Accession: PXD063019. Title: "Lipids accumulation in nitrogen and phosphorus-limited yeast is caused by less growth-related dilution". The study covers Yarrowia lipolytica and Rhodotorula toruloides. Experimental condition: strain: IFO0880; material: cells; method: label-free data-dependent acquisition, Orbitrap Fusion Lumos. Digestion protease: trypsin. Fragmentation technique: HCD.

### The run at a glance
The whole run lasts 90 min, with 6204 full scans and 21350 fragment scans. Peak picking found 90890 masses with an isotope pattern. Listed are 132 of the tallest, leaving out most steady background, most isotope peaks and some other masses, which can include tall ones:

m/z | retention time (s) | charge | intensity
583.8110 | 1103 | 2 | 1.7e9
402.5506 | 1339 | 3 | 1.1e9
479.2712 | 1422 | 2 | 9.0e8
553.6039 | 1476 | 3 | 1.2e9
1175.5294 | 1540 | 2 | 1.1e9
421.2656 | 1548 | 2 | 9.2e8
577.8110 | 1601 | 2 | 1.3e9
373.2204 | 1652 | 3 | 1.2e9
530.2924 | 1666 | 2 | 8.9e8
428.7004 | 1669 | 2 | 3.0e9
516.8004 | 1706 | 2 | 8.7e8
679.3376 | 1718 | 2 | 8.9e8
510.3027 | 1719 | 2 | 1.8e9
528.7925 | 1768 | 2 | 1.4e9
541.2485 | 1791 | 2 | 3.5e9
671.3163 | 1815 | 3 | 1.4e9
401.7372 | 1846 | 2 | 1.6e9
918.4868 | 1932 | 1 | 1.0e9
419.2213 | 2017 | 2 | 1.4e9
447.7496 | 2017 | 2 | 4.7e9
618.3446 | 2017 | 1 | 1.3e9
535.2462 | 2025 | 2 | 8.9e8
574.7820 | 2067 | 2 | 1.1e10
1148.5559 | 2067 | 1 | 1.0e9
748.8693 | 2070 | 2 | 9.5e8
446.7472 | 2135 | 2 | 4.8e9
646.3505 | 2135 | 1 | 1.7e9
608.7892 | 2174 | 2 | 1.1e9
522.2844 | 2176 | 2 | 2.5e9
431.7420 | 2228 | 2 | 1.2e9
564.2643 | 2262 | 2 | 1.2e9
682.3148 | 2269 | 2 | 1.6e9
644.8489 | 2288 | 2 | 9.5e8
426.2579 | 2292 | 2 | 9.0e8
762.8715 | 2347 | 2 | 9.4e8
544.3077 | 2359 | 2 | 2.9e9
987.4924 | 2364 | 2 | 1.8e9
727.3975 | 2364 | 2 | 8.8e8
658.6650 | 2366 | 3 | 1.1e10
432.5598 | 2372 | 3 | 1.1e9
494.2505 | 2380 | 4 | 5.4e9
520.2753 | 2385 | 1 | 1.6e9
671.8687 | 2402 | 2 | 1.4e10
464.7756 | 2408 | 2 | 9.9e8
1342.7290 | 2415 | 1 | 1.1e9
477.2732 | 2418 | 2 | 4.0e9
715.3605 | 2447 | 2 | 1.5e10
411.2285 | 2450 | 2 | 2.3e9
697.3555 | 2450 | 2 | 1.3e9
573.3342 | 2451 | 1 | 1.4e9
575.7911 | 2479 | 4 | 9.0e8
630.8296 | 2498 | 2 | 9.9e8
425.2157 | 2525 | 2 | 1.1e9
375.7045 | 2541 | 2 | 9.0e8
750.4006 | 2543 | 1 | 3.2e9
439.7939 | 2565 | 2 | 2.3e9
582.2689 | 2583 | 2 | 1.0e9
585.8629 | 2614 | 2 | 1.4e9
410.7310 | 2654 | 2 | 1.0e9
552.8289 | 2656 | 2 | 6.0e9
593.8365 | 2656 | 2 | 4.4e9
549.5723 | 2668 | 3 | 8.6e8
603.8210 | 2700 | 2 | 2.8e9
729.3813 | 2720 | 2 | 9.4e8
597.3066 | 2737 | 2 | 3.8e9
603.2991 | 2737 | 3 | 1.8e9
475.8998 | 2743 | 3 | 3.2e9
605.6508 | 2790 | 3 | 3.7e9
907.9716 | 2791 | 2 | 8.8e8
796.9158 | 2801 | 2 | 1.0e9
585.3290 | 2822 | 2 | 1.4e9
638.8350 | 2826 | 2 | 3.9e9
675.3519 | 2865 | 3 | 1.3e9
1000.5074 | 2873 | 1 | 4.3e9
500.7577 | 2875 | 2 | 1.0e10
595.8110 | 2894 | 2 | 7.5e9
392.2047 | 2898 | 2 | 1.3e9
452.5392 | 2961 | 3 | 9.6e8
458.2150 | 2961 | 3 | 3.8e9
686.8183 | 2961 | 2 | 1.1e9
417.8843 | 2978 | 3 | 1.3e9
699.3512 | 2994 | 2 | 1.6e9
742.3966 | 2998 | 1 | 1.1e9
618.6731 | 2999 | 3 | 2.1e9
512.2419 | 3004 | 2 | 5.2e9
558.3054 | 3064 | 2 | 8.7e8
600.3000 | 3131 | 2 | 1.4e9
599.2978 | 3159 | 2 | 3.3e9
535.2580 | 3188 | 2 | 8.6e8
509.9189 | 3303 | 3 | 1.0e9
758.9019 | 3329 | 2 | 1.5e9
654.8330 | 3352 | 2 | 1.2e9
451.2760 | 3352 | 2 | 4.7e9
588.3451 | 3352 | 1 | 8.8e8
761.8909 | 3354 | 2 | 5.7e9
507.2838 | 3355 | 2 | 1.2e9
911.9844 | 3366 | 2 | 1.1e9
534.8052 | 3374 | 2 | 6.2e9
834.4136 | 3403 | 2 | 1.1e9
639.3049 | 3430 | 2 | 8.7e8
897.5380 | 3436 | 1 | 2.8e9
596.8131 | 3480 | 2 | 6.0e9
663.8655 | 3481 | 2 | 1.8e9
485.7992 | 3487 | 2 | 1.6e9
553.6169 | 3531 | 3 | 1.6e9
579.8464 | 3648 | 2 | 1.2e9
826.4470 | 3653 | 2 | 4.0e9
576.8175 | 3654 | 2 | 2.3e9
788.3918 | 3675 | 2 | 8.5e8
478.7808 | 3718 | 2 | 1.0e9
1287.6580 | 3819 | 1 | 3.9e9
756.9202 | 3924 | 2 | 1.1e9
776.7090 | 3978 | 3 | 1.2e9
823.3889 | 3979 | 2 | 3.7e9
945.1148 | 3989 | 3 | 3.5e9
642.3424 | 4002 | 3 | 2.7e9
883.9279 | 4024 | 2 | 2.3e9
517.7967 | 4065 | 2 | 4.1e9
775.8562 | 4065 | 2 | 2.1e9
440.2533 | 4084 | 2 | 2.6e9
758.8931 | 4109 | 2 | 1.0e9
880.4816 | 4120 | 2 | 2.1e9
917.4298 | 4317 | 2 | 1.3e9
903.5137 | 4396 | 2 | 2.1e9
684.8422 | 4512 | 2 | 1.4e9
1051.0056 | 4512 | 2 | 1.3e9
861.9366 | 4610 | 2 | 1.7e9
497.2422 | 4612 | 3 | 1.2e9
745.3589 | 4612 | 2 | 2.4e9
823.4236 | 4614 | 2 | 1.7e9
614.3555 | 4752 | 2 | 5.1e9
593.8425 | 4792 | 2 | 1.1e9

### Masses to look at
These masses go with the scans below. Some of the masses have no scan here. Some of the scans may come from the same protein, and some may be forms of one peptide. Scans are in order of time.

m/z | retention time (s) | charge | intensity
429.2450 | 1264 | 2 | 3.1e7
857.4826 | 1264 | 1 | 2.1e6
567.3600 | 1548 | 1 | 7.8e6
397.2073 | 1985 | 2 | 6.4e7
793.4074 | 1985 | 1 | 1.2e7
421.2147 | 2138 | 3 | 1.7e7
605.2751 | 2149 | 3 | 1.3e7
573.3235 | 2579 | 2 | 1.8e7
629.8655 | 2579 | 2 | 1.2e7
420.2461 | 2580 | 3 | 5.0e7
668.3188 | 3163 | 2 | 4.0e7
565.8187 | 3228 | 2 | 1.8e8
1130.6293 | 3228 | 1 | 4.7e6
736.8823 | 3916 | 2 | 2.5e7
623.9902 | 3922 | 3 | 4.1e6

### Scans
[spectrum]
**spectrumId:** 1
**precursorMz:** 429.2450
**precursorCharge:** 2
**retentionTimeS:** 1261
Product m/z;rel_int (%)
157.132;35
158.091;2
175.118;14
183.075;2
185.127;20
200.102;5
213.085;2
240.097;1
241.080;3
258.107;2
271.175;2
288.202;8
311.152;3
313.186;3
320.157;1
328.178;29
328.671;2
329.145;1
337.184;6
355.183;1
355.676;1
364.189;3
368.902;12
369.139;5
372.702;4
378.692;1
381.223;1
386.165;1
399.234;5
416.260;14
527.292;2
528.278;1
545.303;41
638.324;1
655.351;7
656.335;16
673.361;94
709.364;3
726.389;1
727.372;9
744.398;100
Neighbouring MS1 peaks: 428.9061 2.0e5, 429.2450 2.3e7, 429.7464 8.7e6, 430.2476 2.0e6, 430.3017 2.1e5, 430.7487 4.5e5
Likeliest peptide: IAQEQLR
Conf.: 0.99
From: RHTO0S10e07580g1_1 (RHTO0S_10e07580g, A0A061B630)
Identified fragments: 175.12 = y1, 288.20 = y2, 416.26 = y3, 545.30 = y4, 673.36 = y5, 337.18 = y5^2, 744.40 = y6, 372.70 = y6^2, 185.13 = b2, 313.19 = b3, 158.09 = y1-17, 271.18 = y2-17, 399.23 = y3-17, 527.29 = y4-18, 528.28 = y4-17, 655.35 = y5-18, 656.34 = y5-17, 328.18 = y5-18^2, 328.67 = y5-17^2, 726.39 = y6-18, 727.37 = y6-17, 364.19 = y6-17^2, 157.13 = a2, 200.10 = int(AQ), 240.10 = int(QE-18), 258.11 = int(QE), 329.15 = int(AQE), 386.17 = int(QEQ)

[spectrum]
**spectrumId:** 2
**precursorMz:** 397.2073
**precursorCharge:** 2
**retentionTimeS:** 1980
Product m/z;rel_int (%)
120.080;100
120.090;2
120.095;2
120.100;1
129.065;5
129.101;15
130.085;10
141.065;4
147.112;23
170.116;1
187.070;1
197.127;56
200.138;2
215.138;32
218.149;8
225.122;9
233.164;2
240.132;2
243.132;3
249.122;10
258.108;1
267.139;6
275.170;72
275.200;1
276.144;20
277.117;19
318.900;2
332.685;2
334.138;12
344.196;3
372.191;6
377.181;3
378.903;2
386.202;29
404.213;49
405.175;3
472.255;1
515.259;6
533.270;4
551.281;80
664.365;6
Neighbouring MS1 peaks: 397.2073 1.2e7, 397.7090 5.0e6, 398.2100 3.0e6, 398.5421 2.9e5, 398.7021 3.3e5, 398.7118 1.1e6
Likeliest peptide: ELFEGAK
Conf.: 0.99
From: NAD(P)-binding protein (AAT19DRAFT_15698, A0A2T0A4L0)
Identified fragments: 147.11 = y1, 218.15 = y2, 275.17 = y3, 404.21 = y4, 551.28 = y5, 276.14 = y5^2, 664.37 = y6, 332.69 = y6^2, 243.13 = b2, 129.10 = y1-18, 130.09 = y1-17, 200.14 = y2-18, 386.20 = y4-18, 533.27 = y5-18, 267.14 = y5-18^2, 225.12 = b2-18, 372.19 = b3-18, 215.14 = a2, 129.07 = int(GA), 187.07 = int(EG), 249.12 = int(FE-28), 258.11 = int(EGA), 277.12 = int(FE), 334.14 = int(FEG), 405.18 = int(FEGA), 120.08 = Imm-F

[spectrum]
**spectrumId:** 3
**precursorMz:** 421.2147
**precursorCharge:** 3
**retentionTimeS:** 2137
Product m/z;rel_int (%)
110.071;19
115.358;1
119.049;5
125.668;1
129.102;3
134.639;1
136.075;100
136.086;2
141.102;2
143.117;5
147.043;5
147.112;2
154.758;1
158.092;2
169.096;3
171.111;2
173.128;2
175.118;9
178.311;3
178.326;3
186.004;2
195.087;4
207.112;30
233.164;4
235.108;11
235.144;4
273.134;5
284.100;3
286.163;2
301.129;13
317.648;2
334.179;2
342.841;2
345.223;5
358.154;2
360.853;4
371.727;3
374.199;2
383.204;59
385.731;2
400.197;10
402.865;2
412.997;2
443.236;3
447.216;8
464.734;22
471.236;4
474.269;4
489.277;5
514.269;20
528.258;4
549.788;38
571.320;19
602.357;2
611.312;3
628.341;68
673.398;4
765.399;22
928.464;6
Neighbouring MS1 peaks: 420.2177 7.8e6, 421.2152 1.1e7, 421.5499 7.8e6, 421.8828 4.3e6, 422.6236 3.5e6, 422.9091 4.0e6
Likeliest peptide: YAVYHGPEGLR
Conf.: 0.99
From: glycine dehydrogenase (aminomethyl-transferring) (RHTO0S_05e06458g, A0A061B115)
Identified fragments: 175.12 = y1, 345.22 = y3, 474.27 = y4, 571.32 = y5, 286.16 = y5^2, 628.34 = y6, 765.40 = y7, 383.20 = y7^2, 928.46 = y8, 464.73 = y8^2, 514.27 = y9^2, 549.79 = y10^2, 235.11 = b2, 334.18 = b3, 158.09 = y1-17, 611.31 = y6-17, 374.20 = y7-18^2, 207.11 = a2, 143.12 = int(AV-28), 171.11 = int(AV), 195.09 = int(HG), 273.13 = int(YH-28), 301.13 = int(YH), 400.20 = int(VYH), 471.24 = int(AVYH), 110.07 = Imm-H, 136.08 = Imm-Y

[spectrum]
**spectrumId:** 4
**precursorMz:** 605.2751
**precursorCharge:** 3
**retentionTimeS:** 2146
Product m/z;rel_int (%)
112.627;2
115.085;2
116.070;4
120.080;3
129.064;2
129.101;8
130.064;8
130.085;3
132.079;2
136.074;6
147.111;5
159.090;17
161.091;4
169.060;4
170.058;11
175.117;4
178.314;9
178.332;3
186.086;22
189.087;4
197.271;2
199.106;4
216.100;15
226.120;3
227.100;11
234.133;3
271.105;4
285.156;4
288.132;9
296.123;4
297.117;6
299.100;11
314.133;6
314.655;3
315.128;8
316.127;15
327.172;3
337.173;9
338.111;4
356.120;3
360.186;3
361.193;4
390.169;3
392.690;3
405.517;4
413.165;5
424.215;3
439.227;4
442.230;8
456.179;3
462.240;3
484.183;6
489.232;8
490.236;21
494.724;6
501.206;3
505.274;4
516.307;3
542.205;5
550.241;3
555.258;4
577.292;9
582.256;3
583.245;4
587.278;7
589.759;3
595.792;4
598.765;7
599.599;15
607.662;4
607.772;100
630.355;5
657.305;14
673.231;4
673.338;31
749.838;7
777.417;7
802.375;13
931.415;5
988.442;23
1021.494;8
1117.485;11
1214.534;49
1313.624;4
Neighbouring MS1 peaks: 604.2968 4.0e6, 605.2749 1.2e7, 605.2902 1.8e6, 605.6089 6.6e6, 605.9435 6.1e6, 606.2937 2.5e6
Likeliest peptide: WEGQVPEGEEPHTYR
Conf.: 0.99
From: RHTO0S10e07580g1_1 (RHTO0S_10e07580g, A0A061B630)
Identified fragments: 175.12 = y1, 439.23 = y3, 673.34 = y5, 337.17 = y5^2, 802.38 = y6, 931.42 = y7, 988.44 = y8, 494.72 = y8^2, 1117.49 = y9, 1214.53 = y10, 607.77 = y10^2, 657.31 = y11^2, 749.84 = y13^2, 316.13 = b2, 501.21 = b4, 392.69 = y6-18^2, 550.24 = y9-18^2, 598.77 = y10-18^2, 484.18 = b4-17, 583.25 = b5-17, 288.13 = a2, 599.60 = precursor-17^3, 186.09 = int(GQ), 199.11 = int(PE-28), 227.10 = int(PE), 285.16 = int(GQV), 297.12 = int(EGQ-18), 315.13 = int(EGQ), 413.17 = int(PEGE), 542.21 = int(PEGEE), 136.07 = Imm-Y, 159.09 = Imm-W

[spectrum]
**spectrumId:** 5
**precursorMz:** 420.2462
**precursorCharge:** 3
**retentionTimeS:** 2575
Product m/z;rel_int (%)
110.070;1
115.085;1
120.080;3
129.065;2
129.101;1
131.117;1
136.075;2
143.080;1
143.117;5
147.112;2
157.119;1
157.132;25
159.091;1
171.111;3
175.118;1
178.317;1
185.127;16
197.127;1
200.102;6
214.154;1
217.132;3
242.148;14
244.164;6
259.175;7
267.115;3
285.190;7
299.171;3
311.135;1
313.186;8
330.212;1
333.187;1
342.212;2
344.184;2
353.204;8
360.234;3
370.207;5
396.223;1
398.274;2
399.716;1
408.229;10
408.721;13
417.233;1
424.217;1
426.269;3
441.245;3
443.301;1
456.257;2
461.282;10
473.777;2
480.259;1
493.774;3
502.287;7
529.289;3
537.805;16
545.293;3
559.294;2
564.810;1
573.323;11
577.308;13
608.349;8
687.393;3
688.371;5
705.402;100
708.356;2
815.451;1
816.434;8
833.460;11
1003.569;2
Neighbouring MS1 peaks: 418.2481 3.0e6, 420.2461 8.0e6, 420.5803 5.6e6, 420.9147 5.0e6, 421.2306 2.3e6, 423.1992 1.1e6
Likeliest peptide: LAAGLQPFTGRK
Conf.: 0.99
From: NAD(P)-binding protein (AAT19DRAFT_15698, A0A2T0A4L0)
Identified fragments: 147.11 = y1, 360.23 = y3, 461.28 = y4, 608.35 = y5, 705.40 = y6, 353.20 = y6^2, 833.46 = y7, 417.23 = y7^2, 473.78 = y8^2, 1003.57 = y9, 502.29 = y9^2, 537.81 = y10^2, 573.32 = y11^2, 185.13 = b2, 313.19 = b4, 426.27 = b5, 129.10 = y1-18, 687.39 = y6-18, 688.37 = y6-17, 815.45 = y7-18, 816.43 = y7-17, 408.23 = y7-18^2, 408.72 = y7-17^2, 493.77 = y9-17^2, 529.29 = y10-17^2, 564.81 = y11-17^2, 157.13 = a2, 285.19 = a4, 398.27 = a5, 115.09 = int(AA-28), 129.07 = int(AG), 143.08 = int(AA), 143.12 = int(GL-28), 171.11 = int(GL), 200.10 = int(AAG), 214.15 = int(LQ-28), 242.15 = int(LQ), 299.17 = int(GLQ), 370.21 = int(AGLQ), 396.22 = int(GLQP), 559.29 = int(PFTGR), 120.08 = Imm-F

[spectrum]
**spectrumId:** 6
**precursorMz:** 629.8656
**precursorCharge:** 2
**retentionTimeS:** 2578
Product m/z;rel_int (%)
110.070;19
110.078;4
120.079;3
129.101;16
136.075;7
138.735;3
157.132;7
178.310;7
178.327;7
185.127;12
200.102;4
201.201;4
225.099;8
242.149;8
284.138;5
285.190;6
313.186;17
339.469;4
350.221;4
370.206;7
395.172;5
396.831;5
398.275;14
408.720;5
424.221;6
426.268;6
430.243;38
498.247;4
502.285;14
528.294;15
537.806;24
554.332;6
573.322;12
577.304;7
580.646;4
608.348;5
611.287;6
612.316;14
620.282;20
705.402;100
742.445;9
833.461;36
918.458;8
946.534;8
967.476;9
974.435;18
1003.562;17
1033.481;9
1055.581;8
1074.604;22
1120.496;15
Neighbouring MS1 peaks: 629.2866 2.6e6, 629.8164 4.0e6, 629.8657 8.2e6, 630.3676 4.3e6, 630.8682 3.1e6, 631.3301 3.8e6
Same neutral mass as scan 5, in a different charge state and at about the same time. The peaks in common include that scan's b5, y5, y6, y7, y9, y9^2, y10^2 and y11^2.
Likeliest peptide: LAAGLQPFTGRK
Conf.: 0.99
From: NAD(P)-binding protein (AAT19DRAFT_15698, A0A2T0A4L0)
Identified fragments: 608.35 = y5, 705.40 = y6, 833.46 = y7, 946.53 = y8, 1003.56 = y9, 502.29 = y9^2, 1074.60 = y10, 537.81 = y10^2, 573.32 = y11^2, 185.13 = b2, 313.19 = b4, 426.27 = b5, 554.33 = b6, 129.10 = y1-18, 408.72 = y7-17^2, 157.13 = a2, 285.19 = a4, 398.28 = a5, 200.10 = int(AAG), 242.15 = int(LQ), 370.21 = int(AGLQ), 120.08 = Imm-F

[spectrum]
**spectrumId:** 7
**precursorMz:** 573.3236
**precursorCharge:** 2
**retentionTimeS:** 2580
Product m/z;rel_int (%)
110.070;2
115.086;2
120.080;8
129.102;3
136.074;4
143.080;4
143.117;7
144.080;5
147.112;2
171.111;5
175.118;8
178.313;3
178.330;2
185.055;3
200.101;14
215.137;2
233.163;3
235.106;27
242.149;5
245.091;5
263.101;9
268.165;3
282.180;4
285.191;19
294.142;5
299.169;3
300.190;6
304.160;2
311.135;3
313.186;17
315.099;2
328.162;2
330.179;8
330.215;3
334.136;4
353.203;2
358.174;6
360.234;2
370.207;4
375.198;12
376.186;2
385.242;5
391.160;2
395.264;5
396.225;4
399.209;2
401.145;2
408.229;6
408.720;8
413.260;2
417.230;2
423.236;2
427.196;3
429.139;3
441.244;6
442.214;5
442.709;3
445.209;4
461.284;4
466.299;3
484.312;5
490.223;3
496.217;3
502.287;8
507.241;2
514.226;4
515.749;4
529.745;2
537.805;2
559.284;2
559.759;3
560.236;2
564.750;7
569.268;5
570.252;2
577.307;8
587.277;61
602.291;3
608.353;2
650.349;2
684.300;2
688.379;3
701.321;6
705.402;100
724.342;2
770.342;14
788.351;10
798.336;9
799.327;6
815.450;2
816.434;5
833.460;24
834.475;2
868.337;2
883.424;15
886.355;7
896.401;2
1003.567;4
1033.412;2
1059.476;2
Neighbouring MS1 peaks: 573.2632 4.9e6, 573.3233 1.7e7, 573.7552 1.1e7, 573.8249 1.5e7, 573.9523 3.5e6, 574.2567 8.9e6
Compared with scan 6, the neutral mass is about 113.08 Da lighter. The two peak together, so the shorter may have broken off the longer in the ion source. Recurring here: that scan's y5, y6, y7, y9, y9^2 and y10^2. Moved by the same mass: scan 6's b4 to 200.10 (b3 here), b5 to 313.19 (b4 here), b6 to 441.24 (b5 here).
Likeliest peptide: AAGLQPFTGRK
Conf.: 0.99
From: NAD(P)-binding protein (AAT19DRAFT_15698, A0A2T0A4L0)
Identified fragments: 147.11 = y1, 360.23 = y3, 461.28 = y4, 608.35 = y5, 705.40 = y6, 353.20 = y6^2, 833.46 = y7, 417.23 = y7^2, 1003.57 = y9, 502.29 = y9^2, 537.81 = y10^2, 143.08 = b2, 200.10 = b3, 313.19 = b4, 441.24 = b5, 129.10 = y1-18, 688.38 = y6-17, 815.45 = y7-18, 816.43 = y7-17, 408.23 = y7-18^2, 408.72 = y7-17^2, 423.24 = b5-18, 115.09 = a2, 285.19 = a4, 242.15 = int(AGL), 299.17 = int(GLQ), 370.21 = int(AGLQ), 396.23 = int(GLQP), 120.08 = Imm-F

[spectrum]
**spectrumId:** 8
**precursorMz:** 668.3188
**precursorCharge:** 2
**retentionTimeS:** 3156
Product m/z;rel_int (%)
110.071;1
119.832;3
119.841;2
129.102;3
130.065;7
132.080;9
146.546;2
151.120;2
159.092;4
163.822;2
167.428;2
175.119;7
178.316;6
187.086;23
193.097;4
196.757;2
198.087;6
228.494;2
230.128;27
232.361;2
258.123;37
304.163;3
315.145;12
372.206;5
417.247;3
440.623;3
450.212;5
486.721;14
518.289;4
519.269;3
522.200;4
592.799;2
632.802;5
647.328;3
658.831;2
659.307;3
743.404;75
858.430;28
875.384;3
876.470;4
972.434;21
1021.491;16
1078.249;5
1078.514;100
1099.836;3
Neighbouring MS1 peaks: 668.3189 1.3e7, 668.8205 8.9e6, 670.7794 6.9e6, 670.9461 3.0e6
Likeliest peptide: AWGYDPQTLER
Conf.: 0.99
From: Uncharacterized protein (FGENESH: predicted gene_7.20, A0A0K3CDJ4)
Identified fragments: 175.12 = y1, 304.16 = y2, 417.25 = y3, 518.29 = y4, 743.40 = y6, 372.21 = y6^2, 858.43 = y7, 1021.49 = y8, 1078.51 = y9, 632.80 = y10^2, 258.12 = b2, 315.15 = b3, 230.13 = a2, 522.20 = int(WGYD), 159.09 = Imm-W

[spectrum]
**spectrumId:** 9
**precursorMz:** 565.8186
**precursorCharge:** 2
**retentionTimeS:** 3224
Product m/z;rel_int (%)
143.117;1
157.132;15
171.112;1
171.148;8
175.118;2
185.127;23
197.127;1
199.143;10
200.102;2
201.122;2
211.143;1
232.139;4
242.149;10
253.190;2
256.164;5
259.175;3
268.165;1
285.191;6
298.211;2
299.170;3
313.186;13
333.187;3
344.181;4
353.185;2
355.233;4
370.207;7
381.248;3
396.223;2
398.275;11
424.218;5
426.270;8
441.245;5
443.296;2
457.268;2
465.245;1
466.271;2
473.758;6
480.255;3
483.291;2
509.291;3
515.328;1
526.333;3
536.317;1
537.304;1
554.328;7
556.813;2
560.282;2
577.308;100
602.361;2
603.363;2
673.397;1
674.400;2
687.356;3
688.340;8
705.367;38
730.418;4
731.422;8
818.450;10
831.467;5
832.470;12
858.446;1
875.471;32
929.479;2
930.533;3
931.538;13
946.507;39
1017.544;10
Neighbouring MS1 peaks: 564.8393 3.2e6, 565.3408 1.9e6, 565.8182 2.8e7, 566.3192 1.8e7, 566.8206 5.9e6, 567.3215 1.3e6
Relative to scan 6, the neutral mass is about 128.09 Da lighter. The peaks in common include scan 6's b2, b4, b5 and b6. Moved by the same mass: that scan's y5 to 480.26 (y4 here), y6 to 577.31 (y5 here), y7 to 705.37 (y6 here), y8 to 818.45 (y7 here), y9 to 875.47 (y8 here).
Likeliest peptide: LAAGLQPFTGR
Conf.: 0.99
From: NAD(P)-binding protein (AAT19DRAFT_15698, A0A2T0A4L0)
Identified fragments: 175.12 = y1, 232.14 = y2, 333.19 = y3, 480.26 = y4, 577.31 = y5, 705.37 = y6, 353.19 = y6^2, 818.45 = y7, 875.47 = y8, 946.51 = y9, 473.76 = y9^2, 1017.54 = y10, 185.13 = b2, 256.16 = b3, 313.19 = b4, 426.27 = b5, 554.33 = b6, 560.28 = y5-17, 687.36 = y6-18, 688.34 = y6-17, 344.18 = y6-18^2, 858.45 = y8-17, 929.48 = y9-17, 465.25 = y9-17^2, 536.32 = b6-18, 537.30 = b6-17, 157.13 = a2, 285.19 = a4, 398.28 = a5, 526.33 = a6, 556.81 = precursor-18^2, 143.12 = int(GL-28), 171.11 = int(GL), 200.10 = int(AAG), 242.15 = int(LQ), 299.17 = int(GLQ), 370.21 = int(AGLQ), 396.22 = int(GLQP)
Apparently also in the isolation window: VVVTGASGLLGR/2 at m/z 564.84, with 199.14 = b2, 298.21 = b3, 515.33 = y5, 602.36 = y6, 673.40 = y7, 730.42 = y8, 831.47 = y9, 930.53 = y10

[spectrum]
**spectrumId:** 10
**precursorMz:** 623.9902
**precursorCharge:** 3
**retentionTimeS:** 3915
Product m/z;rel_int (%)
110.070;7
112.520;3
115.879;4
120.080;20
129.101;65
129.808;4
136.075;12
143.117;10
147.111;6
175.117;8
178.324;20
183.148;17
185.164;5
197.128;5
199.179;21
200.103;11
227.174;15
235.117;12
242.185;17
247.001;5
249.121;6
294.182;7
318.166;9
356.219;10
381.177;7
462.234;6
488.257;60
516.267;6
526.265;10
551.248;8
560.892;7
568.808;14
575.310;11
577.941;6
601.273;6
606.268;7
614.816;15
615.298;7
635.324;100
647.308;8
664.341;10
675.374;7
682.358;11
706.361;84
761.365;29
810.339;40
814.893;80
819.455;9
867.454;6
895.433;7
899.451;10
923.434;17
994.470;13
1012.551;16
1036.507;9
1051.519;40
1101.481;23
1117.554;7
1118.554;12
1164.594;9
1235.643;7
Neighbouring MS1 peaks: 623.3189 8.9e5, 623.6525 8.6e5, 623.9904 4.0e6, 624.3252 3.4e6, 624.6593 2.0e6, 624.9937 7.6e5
Likeliest peptide: LKPPGEWGADIAFGNAAR
Conf.: 0.90
From: glycine dehydrogenase (aminomethyl-transferring) (RHTO0S_05e06458g, A0A061B115)
Identified fragments: 175.12 = y1, 488.26 = y5, 635.32 = y6, 318.17 = y6^2, 706.36 = y7, 814.89 = y16^2, 242.19 = b2, 1051.52 = b10, 526.27 = b10^2, 1164.59 = b11, 1235.64 = b12, 381.18 = int(PPGE), 120.08 = Imm-F

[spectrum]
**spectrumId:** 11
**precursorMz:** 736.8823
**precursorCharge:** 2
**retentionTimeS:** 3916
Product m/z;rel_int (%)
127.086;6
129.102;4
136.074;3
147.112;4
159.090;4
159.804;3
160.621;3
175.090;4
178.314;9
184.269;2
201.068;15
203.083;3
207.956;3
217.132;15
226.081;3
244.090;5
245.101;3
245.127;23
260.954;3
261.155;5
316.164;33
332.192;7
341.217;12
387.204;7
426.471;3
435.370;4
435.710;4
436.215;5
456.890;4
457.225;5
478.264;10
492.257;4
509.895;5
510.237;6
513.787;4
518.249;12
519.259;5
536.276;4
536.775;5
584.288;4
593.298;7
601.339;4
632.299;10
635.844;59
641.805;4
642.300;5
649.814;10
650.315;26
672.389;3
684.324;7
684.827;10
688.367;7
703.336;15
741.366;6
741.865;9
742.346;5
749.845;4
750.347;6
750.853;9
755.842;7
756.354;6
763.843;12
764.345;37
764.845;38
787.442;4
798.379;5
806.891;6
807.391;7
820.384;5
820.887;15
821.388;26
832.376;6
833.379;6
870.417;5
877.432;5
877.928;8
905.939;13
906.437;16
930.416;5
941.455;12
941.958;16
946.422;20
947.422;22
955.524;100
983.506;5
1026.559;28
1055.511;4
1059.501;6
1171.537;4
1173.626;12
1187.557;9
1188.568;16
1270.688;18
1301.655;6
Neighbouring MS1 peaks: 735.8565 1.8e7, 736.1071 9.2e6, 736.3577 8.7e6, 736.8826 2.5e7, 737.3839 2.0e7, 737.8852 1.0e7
Likeliest peptide: AMPFAPAVSPYPPK
Conf.: 0.99
From: RHTO0S10e07580g1_1 (RHTO0S_10e07580g, A0A061B630)
Identified fragments: 147.11 = y1, 341.22 = y3, 601.34 = y5, 688.37 = y6, 787.44 = y7, 955.52 = y9, 478.26 = y9^2, 1026.56 = y10, 513.79 = y10^2, 1173.63 = y11, 1270.69 = y12, 635.84 = y12^2, 203.08 = b2, 518.25 = b5, 129.10 = y1-18, 175.09 = a2, 316.16 = int(PFA), 387.20 = int(FAPA), 136.07 = Imm-Y
Apparently also in the isolation window: YRGHLENISNNC[Nethylmaleimide]LIGAINEANGEANK/4 at m/z 735.61, with 261.16 = y2, 332.19 = y3, 632.30 = y6, 703.34 = y7, 832.38 = y8, 870.42 = b7, 946.42 = y9, 983.51 = b8, 1059.50 = y10, 1187.56 = y12

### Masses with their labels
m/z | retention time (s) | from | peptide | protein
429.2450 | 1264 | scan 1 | IAQEQLR | RHTO0S10e07580g1_1 (A0A061B630)
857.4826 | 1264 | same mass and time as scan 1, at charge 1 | IAQEQLR | RHTO0S10e07580g1_1 (A0A061B630)
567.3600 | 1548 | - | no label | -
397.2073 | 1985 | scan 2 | ELFEGAK | NAD(P)-binding protein (A0A2T0A4L0)
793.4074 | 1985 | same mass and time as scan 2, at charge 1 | ELFEGAK | NAD(P)-binding protein (A0A2T0A4L0)
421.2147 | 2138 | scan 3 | YAVYHGPEGLR | glycine dehydrogenase (aminomethyl-transferring) (A0A061B115)
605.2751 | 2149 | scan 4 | WEGQVPEGEEPHTYR | RHTO0S10e07580g1_1 (A0A061B630)
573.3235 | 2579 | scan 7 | AAGLQPFTGRK | NAD(P)-binding protein (A0A2T0A4L0)
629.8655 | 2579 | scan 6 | LAAGLQPFTGRK | NAD(P)-binding protein (A0A2T0A4L0)
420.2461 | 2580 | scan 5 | LAAGLQPFTGRK | NAD(P)-binding protein (A0A2T0A4L0)
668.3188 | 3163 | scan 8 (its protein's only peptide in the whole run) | AWGYDPQTLER | Uncharacterized protein (A0A0K3CDJ4) (rests on one peptide)
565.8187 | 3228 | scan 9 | LAAGLQPFTGR | NAD(P)-binding protein (A0A2T0A4L0)
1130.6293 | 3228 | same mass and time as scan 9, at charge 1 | LAAGLQPFTGR | NAD(P)-binding protein (A0A2T0A4L0)
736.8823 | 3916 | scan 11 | AMPFAPAVSPYPPK | RHTO0S10e07580g1_1 (A0A061B630)
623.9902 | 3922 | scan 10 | LKPPGEWGADIAFGNAAR | glycine dehydrogenase (aminomethyl-transferring) (A0A061B115)

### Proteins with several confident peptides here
- Scans 1, 4 and 11: 3 peptides of RHTO0S10e07580g1_1 (RHTO0S_10e07580g, A0A061B630). These scans cover residues 559-573, 618-631 and 701-707 of its 1136 residues.
- Scans 2, 5, 6, 7 and 9: 4 peptides of NAD(P)-binding protein (AAT19DRAFT_15698, A0A2T0A4L0). These scans cover residues 86-92 and 302-313 of its 347 residues.
- Scans 3 and 10: 2 peptides of glycine dehydrogenase (aminomethyl-transferring) (RHTO0S_05e06458g, A0A061B115). These scans cover residues 318-335 and 411-421 of its 1068 residues.